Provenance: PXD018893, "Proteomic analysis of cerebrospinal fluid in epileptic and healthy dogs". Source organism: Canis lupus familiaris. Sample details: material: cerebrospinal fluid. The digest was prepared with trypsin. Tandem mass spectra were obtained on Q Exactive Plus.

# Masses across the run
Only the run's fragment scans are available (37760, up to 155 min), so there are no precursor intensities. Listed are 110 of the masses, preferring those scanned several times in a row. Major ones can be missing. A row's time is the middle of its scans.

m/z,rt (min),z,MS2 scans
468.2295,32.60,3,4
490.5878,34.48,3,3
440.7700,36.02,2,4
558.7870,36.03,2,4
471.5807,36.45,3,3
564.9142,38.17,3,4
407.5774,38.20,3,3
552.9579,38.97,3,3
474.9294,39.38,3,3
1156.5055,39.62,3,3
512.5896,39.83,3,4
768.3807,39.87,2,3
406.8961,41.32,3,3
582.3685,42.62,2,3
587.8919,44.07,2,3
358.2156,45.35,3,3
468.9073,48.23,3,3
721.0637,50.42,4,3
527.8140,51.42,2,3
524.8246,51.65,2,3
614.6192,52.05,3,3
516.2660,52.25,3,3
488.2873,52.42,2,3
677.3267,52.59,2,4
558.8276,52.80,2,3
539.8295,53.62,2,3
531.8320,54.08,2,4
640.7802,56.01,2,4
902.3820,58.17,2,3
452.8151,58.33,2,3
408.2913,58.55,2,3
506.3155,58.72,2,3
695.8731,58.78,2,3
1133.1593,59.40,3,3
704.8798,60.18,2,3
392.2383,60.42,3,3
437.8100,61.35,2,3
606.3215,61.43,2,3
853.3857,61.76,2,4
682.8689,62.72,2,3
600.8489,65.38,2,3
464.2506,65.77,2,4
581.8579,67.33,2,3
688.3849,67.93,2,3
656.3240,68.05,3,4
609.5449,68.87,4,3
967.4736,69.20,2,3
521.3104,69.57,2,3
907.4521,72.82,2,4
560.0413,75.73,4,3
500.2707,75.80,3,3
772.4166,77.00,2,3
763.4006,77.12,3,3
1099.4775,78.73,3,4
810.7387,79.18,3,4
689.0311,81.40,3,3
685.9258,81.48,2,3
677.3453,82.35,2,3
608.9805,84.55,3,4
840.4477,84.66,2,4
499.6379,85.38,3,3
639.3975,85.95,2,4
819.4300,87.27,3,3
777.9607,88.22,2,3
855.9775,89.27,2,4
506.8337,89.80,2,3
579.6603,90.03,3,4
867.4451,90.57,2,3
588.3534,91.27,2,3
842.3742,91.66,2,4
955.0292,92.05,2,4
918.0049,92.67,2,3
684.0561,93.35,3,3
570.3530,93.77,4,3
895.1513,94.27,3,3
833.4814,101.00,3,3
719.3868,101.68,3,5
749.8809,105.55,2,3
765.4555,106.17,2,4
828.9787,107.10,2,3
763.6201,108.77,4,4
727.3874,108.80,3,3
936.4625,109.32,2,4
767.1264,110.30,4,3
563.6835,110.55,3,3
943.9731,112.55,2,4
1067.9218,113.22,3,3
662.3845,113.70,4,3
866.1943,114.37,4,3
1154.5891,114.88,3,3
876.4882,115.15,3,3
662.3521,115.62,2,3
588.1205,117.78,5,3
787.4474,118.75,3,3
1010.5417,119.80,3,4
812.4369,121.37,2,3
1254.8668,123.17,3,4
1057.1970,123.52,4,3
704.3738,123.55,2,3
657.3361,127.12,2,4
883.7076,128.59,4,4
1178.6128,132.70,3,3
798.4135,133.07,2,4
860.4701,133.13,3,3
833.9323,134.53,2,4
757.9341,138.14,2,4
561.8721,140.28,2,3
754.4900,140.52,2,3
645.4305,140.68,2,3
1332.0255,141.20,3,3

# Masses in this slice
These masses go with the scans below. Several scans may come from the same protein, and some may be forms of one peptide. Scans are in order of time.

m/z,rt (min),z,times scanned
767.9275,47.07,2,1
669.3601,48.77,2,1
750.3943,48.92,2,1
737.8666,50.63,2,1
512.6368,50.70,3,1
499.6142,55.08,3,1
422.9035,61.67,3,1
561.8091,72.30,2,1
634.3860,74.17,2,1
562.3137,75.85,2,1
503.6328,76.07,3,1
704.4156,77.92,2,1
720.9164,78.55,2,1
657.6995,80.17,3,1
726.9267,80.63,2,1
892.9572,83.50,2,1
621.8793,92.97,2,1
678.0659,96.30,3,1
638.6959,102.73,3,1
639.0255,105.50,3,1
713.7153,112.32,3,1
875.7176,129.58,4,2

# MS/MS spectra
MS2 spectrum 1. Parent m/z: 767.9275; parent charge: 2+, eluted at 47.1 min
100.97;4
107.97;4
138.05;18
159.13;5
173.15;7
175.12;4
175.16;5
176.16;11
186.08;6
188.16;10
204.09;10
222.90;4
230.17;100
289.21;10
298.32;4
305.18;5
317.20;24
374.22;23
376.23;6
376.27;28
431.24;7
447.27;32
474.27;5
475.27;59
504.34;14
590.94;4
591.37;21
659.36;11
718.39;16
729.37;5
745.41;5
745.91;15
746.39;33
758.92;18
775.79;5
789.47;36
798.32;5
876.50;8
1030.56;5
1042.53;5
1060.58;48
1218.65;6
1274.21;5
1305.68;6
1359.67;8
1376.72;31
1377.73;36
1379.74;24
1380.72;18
Annotation: {"230.17": "intact tag", "289.21": "a1", "317.20": "b1", "374.22": "b2", "376.27": "y1", "447.27": "a3", "475.27": "b3", "504.34": "y2", "591.37": "y3", "659.36": "b5", "718.39": "a6", "746.39": "b6", "758.92": "p-18^2", "789.47": "y5", "876.50": "y6", "1060.58": "y8", "1218.65": "y10"}
Proposed sequence: [TMT6plex]-SGTPSSPTSQK[TMT6plex]
Confidence: confident, 99%

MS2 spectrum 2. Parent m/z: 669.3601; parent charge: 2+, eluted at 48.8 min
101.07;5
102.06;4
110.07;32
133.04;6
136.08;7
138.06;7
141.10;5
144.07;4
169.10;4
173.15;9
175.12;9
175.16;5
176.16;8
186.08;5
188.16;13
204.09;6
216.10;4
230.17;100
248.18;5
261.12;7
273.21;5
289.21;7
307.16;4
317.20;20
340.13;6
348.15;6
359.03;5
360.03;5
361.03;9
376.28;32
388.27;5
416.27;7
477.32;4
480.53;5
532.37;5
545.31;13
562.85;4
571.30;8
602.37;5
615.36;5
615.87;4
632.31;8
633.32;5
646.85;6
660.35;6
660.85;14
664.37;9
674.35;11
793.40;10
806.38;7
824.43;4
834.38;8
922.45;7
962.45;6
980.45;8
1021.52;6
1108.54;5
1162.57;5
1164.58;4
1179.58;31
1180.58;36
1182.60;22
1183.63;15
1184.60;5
Annotation: {"101.07": "immonium Q", "102.06": "immonium E", "133.04": "immonium C(cam)", "230.17": "intact tag", "289.21": "a1", "317.20": "b1", "376.28": "y1", "388.27": "a2", "416.27": "b2", "545.31": "b3", "660.35": "p-18^2", "660.85": "p-17^2", "664.37": "y3", "674.35": "b4", "793.40": "y4", "834.38": "b5", "922.45": "y5", "962.45": "b6", "1021.52": "y6"}
Proposed sequence: [TMT6plex]-SVEEC[Carbamidomethyl]QK[TMT6plex]
Confidence: confident, 99%

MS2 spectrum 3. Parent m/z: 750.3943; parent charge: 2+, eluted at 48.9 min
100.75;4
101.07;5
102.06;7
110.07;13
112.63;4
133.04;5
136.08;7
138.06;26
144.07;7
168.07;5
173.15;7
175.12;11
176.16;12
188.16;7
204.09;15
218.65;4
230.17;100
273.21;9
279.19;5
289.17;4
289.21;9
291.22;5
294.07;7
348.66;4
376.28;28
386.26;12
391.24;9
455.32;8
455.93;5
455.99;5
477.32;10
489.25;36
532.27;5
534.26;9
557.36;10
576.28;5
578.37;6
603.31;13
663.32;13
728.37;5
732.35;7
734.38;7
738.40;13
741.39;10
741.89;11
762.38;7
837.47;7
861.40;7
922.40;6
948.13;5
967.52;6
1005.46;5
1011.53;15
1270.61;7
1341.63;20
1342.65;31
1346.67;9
Annotation: {"133.04": "immonium C(cam)", "230.17": "intact tag", "289.21": "a1", "376.28": "y1", "477.32": "y2", "489.25": "b3", "576.28": "b4", "578.37": "y3", "663.32": "b5", "734.38": "a6", "738.40": "y4", "741.39": "p-18^2", "741.89": "p-17^2", "762.38": "b6", "837.47": "y5", "922.40": "b7", "1005.46": "b8-18", "1011.53": "y7"}
Proposed sequence: [TMT6plex]-SGDSSVC[Carbamidomethyl]TTK[TMT6plex]
Confidence: confident, 99%

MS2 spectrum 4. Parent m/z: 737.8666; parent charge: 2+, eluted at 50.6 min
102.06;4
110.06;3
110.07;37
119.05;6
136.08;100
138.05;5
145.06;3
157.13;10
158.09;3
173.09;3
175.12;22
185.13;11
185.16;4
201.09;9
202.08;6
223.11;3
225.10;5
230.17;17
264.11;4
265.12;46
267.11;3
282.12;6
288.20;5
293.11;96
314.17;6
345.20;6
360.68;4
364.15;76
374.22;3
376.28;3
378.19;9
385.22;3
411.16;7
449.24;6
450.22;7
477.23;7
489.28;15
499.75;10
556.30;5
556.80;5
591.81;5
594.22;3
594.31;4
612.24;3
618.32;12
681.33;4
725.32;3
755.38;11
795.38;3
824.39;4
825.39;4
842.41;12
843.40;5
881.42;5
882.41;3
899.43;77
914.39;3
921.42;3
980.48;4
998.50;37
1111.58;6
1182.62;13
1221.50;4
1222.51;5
Annotation: {"102.06": "immonium E", "110.07": "immonium H", "136.08": "immonium Y", "145.06": "GS internal", "157.13": "AL-28 internal", "158.09": "y1-17", "173.09": "EA-28 internal", "175.12": "y1", "185.13": "AL internal", "201.09": "EA internal", "202.08": "SN internal", "225.10": "SH internal", "264.11": "GSH-18 internal", "265.12": "a2", "267.11": "HE internal", "282.12": "GSH internal", "288.20": "y2", "293.11": "b2", "314.17": "EAL internal", "364.15": "b3", "378.19": "y6^2", "385.22": "y3-17", "411.16": "GSHE internal", "449.24": "a4", "450.22": "y8^2", "477.23": "b4", "489.28": "y4", "499.75": "y9^2", "556.30": "y10^2", "591.81": "y11^2", "618.32": "y5", "755.38": "y6", "825.39": "y7-17", "842.41": "y7", "881.42": "y8-18", "882.41": "y8-17", "899.43": "y8", "980.48": "y9-18", "998.50": "y9", "1111.58": "y10", "1182.62": "y11"}
Proposed sequence: YEALVGSHESNIR
Confidence: confident, 99%

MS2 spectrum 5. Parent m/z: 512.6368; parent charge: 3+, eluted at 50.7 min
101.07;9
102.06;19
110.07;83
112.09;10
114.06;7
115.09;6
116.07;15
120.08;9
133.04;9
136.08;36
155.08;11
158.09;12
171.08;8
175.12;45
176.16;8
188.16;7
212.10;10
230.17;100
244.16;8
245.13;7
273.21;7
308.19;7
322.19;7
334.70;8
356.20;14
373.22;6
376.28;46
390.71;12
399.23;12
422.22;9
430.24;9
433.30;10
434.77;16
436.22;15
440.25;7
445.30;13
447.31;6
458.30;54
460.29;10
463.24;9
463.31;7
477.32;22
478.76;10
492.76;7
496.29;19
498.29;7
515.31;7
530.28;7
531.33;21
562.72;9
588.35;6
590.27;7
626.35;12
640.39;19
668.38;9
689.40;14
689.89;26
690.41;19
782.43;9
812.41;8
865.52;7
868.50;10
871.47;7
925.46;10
Annotation: {"101.07": "immonium Q", "102.06": "immonium E", "112.09": "immonium R-17", "136.08": "immonium Y", "230.17": "intact tag", "322.19": "b3^2", "376.28": "y1", "390.71": "b5-17^2", "399.23": "b5^2", "440.25": "b6-17^2", "460.29": "y2-17", "477.32": "y2", "498.29": "b2-17", "515.31": "b2", "626.35": "b3-17", "640.39": "y3"}
Proposed sequence: [TMT6plex]-REQPGVYTK[TMT6plex]
Confidence: confident, 99%

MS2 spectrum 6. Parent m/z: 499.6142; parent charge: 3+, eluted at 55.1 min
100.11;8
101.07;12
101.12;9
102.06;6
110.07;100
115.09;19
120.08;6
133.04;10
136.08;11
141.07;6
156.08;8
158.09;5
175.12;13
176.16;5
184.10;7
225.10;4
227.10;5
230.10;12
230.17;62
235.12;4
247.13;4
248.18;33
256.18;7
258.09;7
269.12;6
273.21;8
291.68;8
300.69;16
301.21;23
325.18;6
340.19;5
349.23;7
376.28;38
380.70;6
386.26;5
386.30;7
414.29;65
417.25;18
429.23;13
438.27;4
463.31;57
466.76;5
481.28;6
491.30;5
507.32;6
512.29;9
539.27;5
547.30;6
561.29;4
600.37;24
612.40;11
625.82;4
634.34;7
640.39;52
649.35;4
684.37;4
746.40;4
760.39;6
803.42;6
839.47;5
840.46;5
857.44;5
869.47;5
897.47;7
Annotation: {"102.06": "immonium E", "110.07": "immonium H", "133.04": "immonium C(cam)", "225.10": "HS internal", "227.10": "PE internal", "230.10": "PC[Carbamidomethyl]-28 internal", "230.17": "intact tag", "258.09": "PC[Carbamidomethyl] internal", "273.21": "a1", "291.68": "y3-18^2", "300.69": "y3^2", "301.21": "b1", "340.19": "LPE internal", "376.28": "y1", "380.70": "y4^2", "414.29": "b2", "429.23": "y5^2", "463.31": "y2", "600.37": "y3", "612.40": "a4", "640.39": "b4", "760.39": "y4", "869.47": "a6", "897.47": "b6"}
Proposed sequence: [TMT6plex]-ALPEPC[Carbamidomethyl]HSK[TMT6plex]
Confidence: confident, 99%

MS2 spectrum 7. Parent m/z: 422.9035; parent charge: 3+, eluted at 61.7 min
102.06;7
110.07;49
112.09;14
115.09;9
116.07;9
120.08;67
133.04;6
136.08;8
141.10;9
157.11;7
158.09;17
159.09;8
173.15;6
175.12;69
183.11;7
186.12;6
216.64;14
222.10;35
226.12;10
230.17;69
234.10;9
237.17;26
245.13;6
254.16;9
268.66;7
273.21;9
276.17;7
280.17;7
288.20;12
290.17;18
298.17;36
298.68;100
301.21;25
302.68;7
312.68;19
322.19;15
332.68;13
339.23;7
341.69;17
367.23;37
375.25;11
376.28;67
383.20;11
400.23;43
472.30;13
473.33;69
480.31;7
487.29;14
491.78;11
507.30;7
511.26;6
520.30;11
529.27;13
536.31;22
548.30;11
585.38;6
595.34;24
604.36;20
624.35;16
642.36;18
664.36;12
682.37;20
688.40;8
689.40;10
Annotation: {"102.06": "immonium E", "110.07": "immonium H", "112.09": "immonium R-17", "157.11": "y1-18", "158.09": "y1-17", "159.09": "immonium W", "175.12": "y1", "230.17": "intact tag", "273.21": "a1", "301.21": "b1", "312.68": "b3^2", "383.20": "y3-17", "400.23": "y3", "487.29": "b2", "511.26": "y4-18", "529.27": "y4", "624.35": "b3", "642.36": "y5"}
Proposed sequence: [TMT6plex]-AWHLEPQR picked at isotope +1
Confidence: confident, 99%

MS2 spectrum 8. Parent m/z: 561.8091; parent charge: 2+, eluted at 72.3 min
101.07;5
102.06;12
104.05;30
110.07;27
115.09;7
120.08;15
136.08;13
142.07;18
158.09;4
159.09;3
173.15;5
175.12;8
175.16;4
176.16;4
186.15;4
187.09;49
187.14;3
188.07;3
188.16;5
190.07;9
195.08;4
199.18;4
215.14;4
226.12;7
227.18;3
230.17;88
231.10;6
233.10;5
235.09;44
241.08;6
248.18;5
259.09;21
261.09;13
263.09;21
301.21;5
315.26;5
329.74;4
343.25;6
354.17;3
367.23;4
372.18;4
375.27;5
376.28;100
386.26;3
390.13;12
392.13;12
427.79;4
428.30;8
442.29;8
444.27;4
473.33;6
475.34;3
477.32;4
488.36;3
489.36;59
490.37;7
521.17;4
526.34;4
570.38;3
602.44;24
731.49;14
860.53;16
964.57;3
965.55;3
Annotation: {"102.06": "immonium E", "104.05": "immonium M", "199.18": "II-28 internal", "227.18": "II internal", "230.17": "intact tag", "231.10": "EE-28 internal", "233.10": "ME-28 internal", "235.09": "a2", "241.08": "EE-18 internal", "259.09": "EE internal", "261.09": "ME internal", "263.09": "b2", "354.17": "EEI-18 internal", "372.18": "EEI internal", "376.28": "y1", "390.13": "MEE internal", "392.13": "b3", "489.36": "y2", "521.17": "b4", "602.44": "y3", "731.49": "y4", "860.53": "y5"}
Proposed sequence: MMEEIIK[TMT6plex]
Confidence: confident, 98%

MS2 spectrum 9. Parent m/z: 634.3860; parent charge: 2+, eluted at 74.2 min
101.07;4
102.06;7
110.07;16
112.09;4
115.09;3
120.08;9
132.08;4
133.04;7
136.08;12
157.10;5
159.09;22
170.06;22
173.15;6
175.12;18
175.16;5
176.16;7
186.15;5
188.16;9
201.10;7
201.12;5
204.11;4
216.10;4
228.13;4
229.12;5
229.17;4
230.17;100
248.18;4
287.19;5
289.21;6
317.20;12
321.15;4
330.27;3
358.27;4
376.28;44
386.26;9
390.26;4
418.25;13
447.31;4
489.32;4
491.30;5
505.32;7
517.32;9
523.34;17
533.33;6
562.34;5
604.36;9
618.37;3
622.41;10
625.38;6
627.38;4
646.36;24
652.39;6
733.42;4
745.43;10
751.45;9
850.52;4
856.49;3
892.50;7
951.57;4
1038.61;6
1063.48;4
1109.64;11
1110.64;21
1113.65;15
Annotation: {"102.06": "immonium E", "120.08": "immonium F", "230.17": "intact tag", "289.21": "a1", "317.20": "b1", "358.27": "y1-18", "376.28": "y1", "390.26": "a2", "418.25": "b2", "517.32": "b3", "523.34": "y2", "622.41": "y3", "625.38": "p-18^2", "646.36": "b4", "745.43": "b5", "751.45": "y4", "850.52": "y5", "892.50": "b6", "951.57": "y6"}
Proposed sequence: [TMT6plex]-STVEVFK[TMT6plex]
Confidence: confident, 99%

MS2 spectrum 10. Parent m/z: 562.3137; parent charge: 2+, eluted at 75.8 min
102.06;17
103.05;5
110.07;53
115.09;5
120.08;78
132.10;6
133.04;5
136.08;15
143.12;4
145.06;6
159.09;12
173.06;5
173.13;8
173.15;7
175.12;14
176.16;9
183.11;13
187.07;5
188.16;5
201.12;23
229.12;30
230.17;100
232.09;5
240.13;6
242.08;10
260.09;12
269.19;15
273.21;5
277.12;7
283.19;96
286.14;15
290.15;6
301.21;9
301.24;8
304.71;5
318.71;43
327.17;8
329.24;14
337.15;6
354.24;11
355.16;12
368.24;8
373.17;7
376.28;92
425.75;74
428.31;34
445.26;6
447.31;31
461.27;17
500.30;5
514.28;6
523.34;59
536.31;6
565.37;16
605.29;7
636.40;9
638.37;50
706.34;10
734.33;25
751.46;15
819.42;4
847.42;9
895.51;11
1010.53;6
Annotation: {"120.08": "immonium F", "201.12": "a2", "229.12": "b2", "230.17": "intact tag", "242.08": "DGS-18 internal", "260.09": "DGS internal", "286.14": "b3", "355.16": "b4-18", "373.17": "b4", "376.28": "y1", "523.34": "y2", "638.37": "y3", "751.46": "y4", "895.51": "y6", "1010.53": "y7"}
Proposed sequence: LDGSLDFK[TMT6plex]
Confidence: confident, 99%

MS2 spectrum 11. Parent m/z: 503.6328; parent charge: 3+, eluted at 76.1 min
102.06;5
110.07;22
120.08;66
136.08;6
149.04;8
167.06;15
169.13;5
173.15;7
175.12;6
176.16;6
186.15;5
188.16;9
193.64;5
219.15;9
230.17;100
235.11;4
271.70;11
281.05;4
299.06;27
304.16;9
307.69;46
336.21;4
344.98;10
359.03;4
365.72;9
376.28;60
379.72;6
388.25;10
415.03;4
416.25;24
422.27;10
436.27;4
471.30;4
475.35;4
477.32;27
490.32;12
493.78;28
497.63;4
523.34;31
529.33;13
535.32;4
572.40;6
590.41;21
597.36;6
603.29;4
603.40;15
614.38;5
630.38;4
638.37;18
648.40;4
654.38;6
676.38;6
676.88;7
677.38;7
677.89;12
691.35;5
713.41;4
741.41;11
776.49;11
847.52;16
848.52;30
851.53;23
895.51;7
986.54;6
Relative to scan 10, this peptide measures about 385.26 Da heavier. Shared peaks include that scan's y1, y2, y3 and y6. Shifted by that mass: scan 10's b2 to 614.38 (b3 here).
Annotation: {"120.08": "immonium F", "193.64": "b1^2", "230.17": "intact tag", "307.69": "b3^2", "336.21": "b4^2", "376.28": "y1", "379.72": "b5^2", "493.78": "b7^2", "497.63": "p-18^3", "523.34": "y2", "597.36": "b3-17", "614.38": "b3", "638.37": "y3", "654.38": "b4-17", "741.41": "b5-17", "895.51": "y6", "986.54": "b7"}
Proposed sequence: [TMT6plex]-RLDGSLDFK[TMT6plex]
Confidence: confident, 99%

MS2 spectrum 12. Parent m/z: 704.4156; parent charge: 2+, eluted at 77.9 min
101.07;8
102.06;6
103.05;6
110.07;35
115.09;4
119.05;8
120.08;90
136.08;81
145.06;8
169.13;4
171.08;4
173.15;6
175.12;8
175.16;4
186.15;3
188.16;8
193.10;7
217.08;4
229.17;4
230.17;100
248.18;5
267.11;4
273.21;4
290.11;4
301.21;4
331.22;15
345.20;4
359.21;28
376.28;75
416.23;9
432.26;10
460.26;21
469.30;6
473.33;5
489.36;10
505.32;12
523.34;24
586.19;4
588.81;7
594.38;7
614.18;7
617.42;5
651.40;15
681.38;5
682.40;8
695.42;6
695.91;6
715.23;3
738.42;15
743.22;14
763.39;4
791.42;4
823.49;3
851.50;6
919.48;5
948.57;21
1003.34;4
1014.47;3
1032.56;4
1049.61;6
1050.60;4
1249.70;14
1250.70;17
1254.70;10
Annotation: {"101.07": "immonium Q", "102.06": "immonium E", "120.08": "immonium F", "230.17": "intact tag", "331.22": "a1", "359.21": "b1", "376.28": "y1", "432.26": "a2", "460.26": "b2", "489.36": "y2", "617.42": "y3", "695.42": "p-18^2", "695.91": "p-17^2", "791.42": "b5", "919.48": "b6", "948.57": "y6", "1032.56": "b7", "1049.61": "y7"}
Proposed sequence: [TMT6plex]-ETPFSQIK[TMT6plex]
Confidence: probable, 90%

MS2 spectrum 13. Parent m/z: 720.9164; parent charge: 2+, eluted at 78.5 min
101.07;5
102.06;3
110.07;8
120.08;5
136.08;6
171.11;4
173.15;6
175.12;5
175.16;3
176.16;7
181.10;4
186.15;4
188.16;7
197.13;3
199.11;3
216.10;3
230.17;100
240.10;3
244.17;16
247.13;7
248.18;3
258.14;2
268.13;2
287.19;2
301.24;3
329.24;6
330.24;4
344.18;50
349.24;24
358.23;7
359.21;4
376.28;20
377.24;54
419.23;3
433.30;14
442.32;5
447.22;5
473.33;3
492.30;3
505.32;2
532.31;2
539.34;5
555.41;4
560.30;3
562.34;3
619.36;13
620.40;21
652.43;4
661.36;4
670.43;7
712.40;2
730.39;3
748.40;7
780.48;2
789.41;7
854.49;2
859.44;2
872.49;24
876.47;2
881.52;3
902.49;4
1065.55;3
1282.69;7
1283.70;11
Annotation: {"101.07": "immonium Q", "136.08": "immonium Y", "230.17": "intact tag", "287.19": "b1", "376.28": "y1", "419.23": "a2", "447.22": "b2", "532.31": "a3", "539.34": "y2", "560.30": "b3", "652.43": "y3", "661.36": "b4", "712.40": "p-17^2", "780.48": "y4", "789.41": "b5", "881.52": "y5", "902.49": "b6", "1065.55": "b7"}
Proposed sequence: [TMT6plex]-GC[Carbamidomethyl]LTQLYK[TMT6plex]
Confidence: probable, 90%

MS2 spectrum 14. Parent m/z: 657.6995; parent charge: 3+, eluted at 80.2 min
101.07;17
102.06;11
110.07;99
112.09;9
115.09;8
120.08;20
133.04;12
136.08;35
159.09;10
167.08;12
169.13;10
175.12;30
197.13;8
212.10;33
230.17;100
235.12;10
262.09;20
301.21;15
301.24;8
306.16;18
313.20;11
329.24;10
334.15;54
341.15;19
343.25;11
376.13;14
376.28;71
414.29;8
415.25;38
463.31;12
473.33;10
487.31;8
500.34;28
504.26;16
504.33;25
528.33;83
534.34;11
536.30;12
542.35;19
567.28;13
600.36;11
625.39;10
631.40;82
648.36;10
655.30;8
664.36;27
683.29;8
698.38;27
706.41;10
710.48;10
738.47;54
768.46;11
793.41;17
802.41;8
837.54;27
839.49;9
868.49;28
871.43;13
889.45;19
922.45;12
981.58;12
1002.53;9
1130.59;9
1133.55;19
Annotation: {"101.07": "immonium Q", "102.06": "immonium E", "133.04": "immonium C(cam)", "230.17": "intact tag", "301.21": "b1", "341.15": "PNE internal", "376.28": "y1", "415.25": "b2", "487.31": "y2-17", "500.34": "a3", "504.33": "y2", "528.33": "b3", "567.28": "y7^2", "625.39": "b4", "664.36": "y3", "710.48": "a5", "738.47": "b5", "793.41": "y4", "837.54": "b6", "922.45": "y5", "1133.55": "y7"}
Proposed sequence: [TMT6plex]-ANIPLVPNEEC[Carbamidomethyl]QK[TMT6plex] picked at isotope +1
Confidence: confident, 99%

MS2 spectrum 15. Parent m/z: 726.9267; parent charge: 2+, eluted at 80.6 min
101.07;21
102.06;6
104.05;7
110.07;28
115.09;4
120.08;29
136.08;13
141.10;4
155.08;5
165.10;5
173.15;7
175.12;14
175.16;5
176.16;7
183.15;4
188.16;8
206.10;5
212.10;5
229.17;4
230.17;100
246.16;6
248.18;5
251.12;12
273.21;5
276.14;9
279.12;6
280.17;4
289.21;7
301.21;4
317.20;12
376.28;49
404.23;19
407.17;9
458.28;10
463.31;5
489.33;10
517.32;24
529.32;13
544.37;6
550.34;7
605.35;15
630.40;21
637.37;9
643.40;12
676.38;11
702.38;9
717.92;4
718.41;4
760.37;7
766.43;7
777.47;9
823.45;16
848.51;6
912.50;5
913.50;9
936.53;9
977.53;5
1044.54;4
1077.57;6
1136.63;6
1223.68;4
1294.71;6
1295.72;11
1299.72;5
Annotation: {"120.08": "immonium F", "230.17": "intact tag", "276.14": "FAG internal", "289.21": "a1", "317.20": "b1", "376.28": "y1", "404.23": "b2", "489.33": "a3", "517.32": "b3", "605.35": "y4", "630.40": "b4", "676.38": "y5", "717.92": "p-18^2", "718.41": "p-17^2", "777.47": "b5", "823.45": "y6", "848.51": "b6", "936.53": "y7", "1077.57": "b9"}
Proposed sequence: [TMT6plex]-SSIIFAGGDK[TMT6plex]
Confidence: confident, 99%

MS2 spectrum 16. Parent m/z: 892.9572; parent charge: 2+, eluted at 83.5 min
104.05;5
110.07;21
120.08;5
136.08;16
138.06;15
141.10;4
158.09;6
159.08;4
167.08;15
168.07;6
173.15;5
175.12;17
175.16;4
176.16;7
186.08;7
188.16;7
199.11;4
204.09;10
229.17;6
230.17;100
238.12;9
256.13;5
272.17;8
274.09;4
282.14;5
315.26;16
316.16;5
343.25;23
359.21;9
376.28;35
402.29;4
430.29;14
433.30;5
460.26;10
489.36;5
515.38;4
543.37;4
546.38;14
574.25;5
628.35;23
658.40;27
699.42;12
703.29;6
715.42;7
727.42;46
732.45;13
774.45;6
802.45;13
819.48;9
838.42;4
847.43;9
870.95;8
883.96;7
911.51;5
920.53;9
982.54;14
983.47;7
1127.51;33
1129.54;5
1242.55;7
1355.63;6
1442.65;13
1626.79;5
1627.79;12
Annotation: {"104.05": "immonium M", "136.08": "immonium Y", "158.09": "y1-17", "175.12": "y1", "230.17": "intact tag", "238.12": "PTG-18 internal", "256.13": "PTG internal", "315.26": "a1", "316.16": "y3-17", "343.25": "b1", "402.29": "a2", "430.29": "b2", "515.38": "a3", "543.37": "b3", "658.40": "b4", "715.42": "b5", "774.45": "a6", "802.45": "b6", "883.96": "p-18^2", "982.54": "b8-18", "983.47": "y9", "1127.51": "y11", "1242.55": "y12", "1355.63": "y13", "1442.65": "y14"}
Proposed sequence: [TMT6plex]-LSLDGSPTGMTYGTR
Confidence: confident, 99%

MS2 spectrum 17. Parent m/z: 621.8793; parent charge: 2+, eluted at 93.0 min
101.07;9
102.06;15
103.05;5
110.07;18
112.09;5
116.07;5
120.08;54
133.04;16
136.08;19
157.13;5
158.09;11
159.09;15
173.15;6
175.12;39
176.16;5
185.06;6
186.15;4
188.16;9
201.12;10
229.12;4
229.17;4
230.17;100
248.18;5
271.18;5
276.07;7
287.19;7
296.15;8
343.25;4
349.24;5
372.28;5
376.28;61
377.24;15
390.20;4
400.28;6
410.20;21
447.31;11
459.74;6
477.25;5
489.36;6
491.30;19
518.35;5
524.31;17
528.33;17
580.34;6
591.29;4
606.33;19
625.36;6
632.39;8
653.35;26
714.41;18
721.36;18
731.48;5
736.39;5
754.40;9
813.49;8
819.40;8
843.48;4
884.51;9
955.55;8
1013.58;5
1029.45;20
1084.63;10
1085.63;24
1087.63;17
Annotation: {"101.07": "immonium Q", "112.09": "immonium R-17", "158.09": "y1-17", "159.09": "immonium W", "175.12": "y1", "230.17": "intact tag", "271.18": "y2-17", "287.19": "b1", "372.28": "a2", "400.28": "b2", "528.33": "b3", "714.41": "b4", "813.49": "b5", "843.48": "y7", "884.51": "b6", "955.55": "b7"}
Proposed sequence: [TMT6plex]-GLQWVAAIR
Confidence: confident, 99%

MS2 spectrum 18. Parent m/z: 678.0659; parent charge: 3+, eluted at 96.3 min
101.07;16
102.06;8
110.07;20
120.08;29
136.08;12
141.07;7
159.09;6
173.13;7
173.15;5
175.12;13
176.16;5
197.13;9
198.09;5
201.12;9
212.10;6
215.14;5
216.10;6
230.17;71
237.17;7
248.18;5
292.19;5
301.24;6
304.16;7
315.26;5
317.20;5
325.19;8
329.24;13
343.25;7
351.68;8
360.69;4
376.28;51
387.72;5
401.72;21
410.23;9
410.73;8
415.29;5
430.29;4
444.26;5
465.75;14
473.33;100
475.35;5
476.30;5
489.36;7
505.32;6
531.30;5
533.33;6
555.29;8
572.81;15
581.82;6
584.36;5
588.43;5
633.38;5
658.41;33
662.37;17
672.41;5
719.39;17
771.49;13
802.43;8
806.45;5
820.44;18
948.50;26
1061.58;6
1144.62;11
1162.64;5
Annotation: {"101.07": "immonium Q", "102.06": "immonium E", "120.08": "immonium F", "173.13": "TV-28 internal", "197.13": "LT-18 internal", "201.12": "TV internal", "215.14": "LT internal", "230.17": "intact tag", "237.17": "y2^2", "301.24": "a1", "329.24": "b1", "376.28": "y1", "473.33": "y2", "533.33": "b3", "584.36": "y3-17", "658.41": "y4", "662.37": "b4", "719.39": "b5", "771.49": "y5", "802.43": "b6-18", "820.44": "b6", "948.50": "b7", "1061.58": "b8", "1144.62": "b9-18", "1162.64": "b9"}
Proposed sequence: [TMT6plex]-VFGEGTQLTVLGQPK[TMT6plex]
Confidence: confident, 99%

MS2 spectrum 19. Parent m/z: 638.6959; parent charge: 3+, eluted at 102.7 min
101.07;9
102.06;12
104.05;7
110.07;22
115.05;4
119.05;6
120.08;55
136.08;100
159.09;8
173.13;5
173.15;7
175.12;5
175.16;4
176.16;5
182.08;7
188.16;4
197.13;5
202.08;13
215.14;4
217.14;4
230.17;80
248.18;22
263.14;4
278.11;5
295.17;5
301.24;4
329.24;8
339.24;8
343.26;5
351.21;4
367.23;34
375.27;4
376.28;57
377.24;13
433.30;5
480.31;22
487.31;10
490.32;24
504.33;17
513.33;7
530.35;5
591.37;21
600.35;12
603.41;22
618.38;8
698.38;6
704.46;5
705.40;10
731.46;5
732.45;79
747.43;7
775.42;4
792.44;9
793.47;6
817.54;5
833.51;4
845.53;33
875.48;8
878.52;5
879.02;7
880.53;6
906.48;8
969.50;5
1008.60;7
Annotation: {"101.07": "immonium Q", "102.06": "immonium E", "120.08": "immonium F", "136.08": "immonium Y", "202.08": "NS internal", "230.17": "intact tag", "278.11": "YN internal", "376.28": "y1", "377.24": "b1", "487.31": "y2-17", "490.32": "b2", "504.33": "y2", "591.37": "y3", "603.41": "b3", "704.46": "a4", "705.40": "y4", "732.45": "b4", "775.42": "y5-17", "792.44": "y5", "817.54": "a5", "845.53": "b5", "906.48": "y6", "1008.60": "b6"}
Proposed sequence: [TMT6plex]-FLLEIYNSNSQK[TMT6plex]
Confidence: confident, 99%

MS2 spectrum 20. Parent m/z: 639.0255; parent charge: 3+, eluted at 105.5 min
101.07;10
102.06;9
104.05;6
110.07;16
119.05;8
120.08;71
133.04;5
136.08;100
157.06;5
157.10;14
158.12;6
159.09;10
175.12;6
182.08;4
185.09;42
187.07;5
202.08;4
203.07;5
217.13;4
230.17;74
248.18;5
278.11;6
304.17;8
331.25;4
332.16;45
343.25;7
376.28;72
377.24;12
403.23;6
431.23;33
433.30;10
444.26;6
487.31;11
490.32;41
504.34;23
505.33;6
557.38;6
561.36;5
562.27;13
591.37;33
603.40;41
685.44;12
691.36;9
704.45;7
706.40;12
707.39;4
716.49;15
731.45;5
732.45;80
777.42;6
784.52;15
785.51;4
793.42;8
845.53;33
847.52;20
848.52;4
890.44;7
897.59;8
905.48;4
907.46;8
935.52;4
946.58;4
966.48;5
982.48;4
Against scan 19, the neutral mass is about 0.99 Da heavier. Recurring here: scan 19's b1, b2, b3, b4, b5, y1, y2 and y3. Shifted by that mass: that scan's y4 to 706.40, y5 to 793.42, y6 to 907.46.
Annotation: {"101.07": "immonium Q", "102.06": "immonium E", "120.08": "immonium F", "136.08": "immonium Y", "202.08": "NS internal", "203.07": "SN[Deamidated] internal", "230.17": "intact tag", "278.11": "YN internal", "376.28": "y1", "377.24": "b1", "487.31": "y2-17", "490.32": "b2", "504.34": "y2", "591.37": "y3", "603.40": "b3", "704.45": "a4", "706.40": "y4", "732.45": "b4", "793.42": "y5", "845.53": "b5", "890.44": "y6-17", "907.46": "y6"}
Proposed sequence: [TMT6plex]-FLLEIYNSN[Deamidated]SQK[TMT6plex]
Confidence: confident, 99%

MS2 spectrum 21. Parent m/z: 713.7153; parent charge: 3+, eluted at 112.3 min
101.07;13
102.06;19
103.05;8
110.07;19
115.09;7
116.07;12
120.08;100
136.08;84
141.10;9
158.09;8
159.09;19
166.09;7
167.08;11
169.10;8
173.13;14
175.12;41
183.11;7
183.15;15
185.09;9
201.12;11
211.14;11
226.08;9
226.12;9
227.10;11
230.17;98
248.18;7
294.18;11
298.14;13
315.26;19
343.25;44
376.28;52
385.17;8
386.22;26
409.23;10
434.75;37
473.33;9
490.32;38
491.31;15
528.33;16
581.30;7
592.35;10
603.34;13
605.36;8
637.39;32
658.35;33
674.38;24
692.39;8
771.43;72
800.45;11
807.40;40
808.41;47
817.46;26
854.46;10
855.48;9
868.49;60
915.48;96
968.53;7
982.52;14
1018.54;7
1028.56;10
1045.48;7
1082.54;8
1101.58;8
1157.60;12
Annotation: {"102.06": "immonium E", "120.08": "immonium F", "136.08": "immonium Y", "141.10": "PA-28 internal", "158.09": "y1-17", "169.10": "PA internal", "175.12": "y1", "230.17": "intact tag", "315.26": "a1", "343.25": "b1", "385.17": "PASE internal", "386.22": "y7^2", "434.75": "y8^2", "490.32": "b2", "603.34": "y5", "637.39": "b3", "674.38": "y6", "771.43": "y7", "800.45": "b4", "868.49": "y8", "915.48": "b5", "982.52": "y9", "1028.56": "b6", "1157.60": "b7"}
Proposed sequence: [TMT6plex]-IFFYDLENPPASEVIR
Confidence: confident, 99%

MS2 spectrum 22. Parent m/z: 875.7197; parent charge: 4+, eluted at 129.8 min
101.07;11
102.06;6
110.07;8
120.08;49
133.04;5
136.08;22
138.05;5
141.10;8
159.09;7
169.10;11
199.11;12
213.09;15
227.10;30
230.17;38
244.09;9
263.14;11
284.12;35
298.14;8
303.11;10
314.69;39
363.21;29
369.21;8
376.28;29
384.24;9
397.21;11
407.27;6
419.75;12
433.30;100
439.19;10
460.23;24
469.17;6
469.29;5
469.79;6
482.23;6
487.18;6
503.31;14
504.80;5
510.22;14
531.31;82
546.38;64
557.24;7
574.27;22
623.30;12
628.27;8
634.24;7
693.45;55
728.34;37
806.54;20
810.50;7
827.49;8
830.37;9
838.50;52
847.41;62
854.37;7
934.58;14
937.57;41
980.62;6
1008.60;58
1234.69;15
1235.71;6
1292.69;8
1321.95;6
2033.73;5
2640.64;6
Annotation: nothing assigned
Proposed sequence: no peptide assigned

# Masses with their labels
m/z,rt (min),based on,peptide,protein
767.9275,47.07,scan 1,[TMT6plex]-SGTPSSPTSQK[TMT6plex],KLKB1
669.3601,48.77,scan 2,[TMT6plex]-SVEEC[Carbamidomethyl]QK[TMT6plex],KLKB1
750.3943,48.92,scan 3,[TMT6plex]-SGDSSVC[Carbamidomethyl]TTK[TMT6plex],KLKB1
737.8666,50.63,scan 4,YEALVGSHESNIR,FGG
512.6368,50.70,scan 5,[TMT6plex]-REQPGVYTK[TMT6plex],KLKB1
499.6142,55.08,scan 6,[TMT6plex]-ALPEPC[Carbamidomethyl]HSK[TMT6plex],KLKB1
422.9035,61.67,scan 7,[TMT6plex]-AWHLEPQR picked at isotope +1,KLKB1
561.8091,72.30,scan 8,MMEEIIK[TMT6plex],FGG
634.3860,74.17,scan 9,[TMT6plex]-STVEVFK[TMT6plex],PON1
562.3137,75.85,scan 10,LDGSLDFK[TMT6plex],FGG
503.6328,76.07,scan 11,[TMT6plex]-RLDGSLDFK[TMT6plex],FGG
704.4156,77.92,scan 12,[TMT6plex]-ETPFSQIK[TMT6plex],KLKB1
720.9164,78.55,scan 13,[TMT6plex]-GC[Carbamidomethyl]LTQLYK[TMT6plex],KLKB1
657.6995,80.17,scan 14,[TMT6plex]-ANIPLVPNEEC[Carbamidomethyl]QK[TMT6plex] picked at isotope +1,KLKB1
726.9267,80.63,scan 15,[TMT6plex]-SSIIFAGGDK[TMT6plex],NEGR1
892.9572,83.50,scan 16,[TMT6plex]-LSLDGSPTGMTYGTR,KLKB1
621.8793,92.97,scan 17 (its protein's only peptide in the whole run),[TMT6plex]-GLQWVAAIR,a variant or close relative of Ig-like domain-containing protein (A0A8C0Q6U1) (rests on one peptide)
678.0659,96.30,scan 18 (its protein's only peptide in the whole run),[TMT6plex]-VFGEGTQLTVLGQPK[TMT6plex],Ig-like domain-containing protein (A0A8C0PF25) (rests on one peptide)
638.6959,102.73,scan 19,[TMT6plex]-FLLEIYNSNSQK[TMT6plex],FGG
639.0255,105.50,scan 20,[TMT6plex]-FLLEIYNSN[Deamidated]SQK[TMT6plex],FGG
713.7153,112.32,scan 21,[TMT6plex]-IFFYDLENPPASEVIR,PON1
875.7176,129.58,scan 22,unknown,-

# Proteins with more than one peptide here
- Scans 1, 2, 3, 5, 6, 7, 12, 13, 14 and 16: 10 peptides of Plasma kallikrein (KLKB1, A0A8C0NP43). These scans cover residues 469-476, 582-588, 695-702, 712-722, 736-744, 800-814, 826-835, 909-916, 988-1000 and 1055-1063 of its 1085 residues.
- Scans 4, 8, 10, 11, 19 and 20: 5 peptides of Fibrinogen gamma chain (FGG, A0A8P0TNR1). These scans cover residues 115-146 and 223-231 of its 445 residues.
- Scans 9 and 21: 2 peptides of Paraoxonase (PON1, A0A8P0S812). These scans cover residues 139-145 and 291-306 of its 355 residues.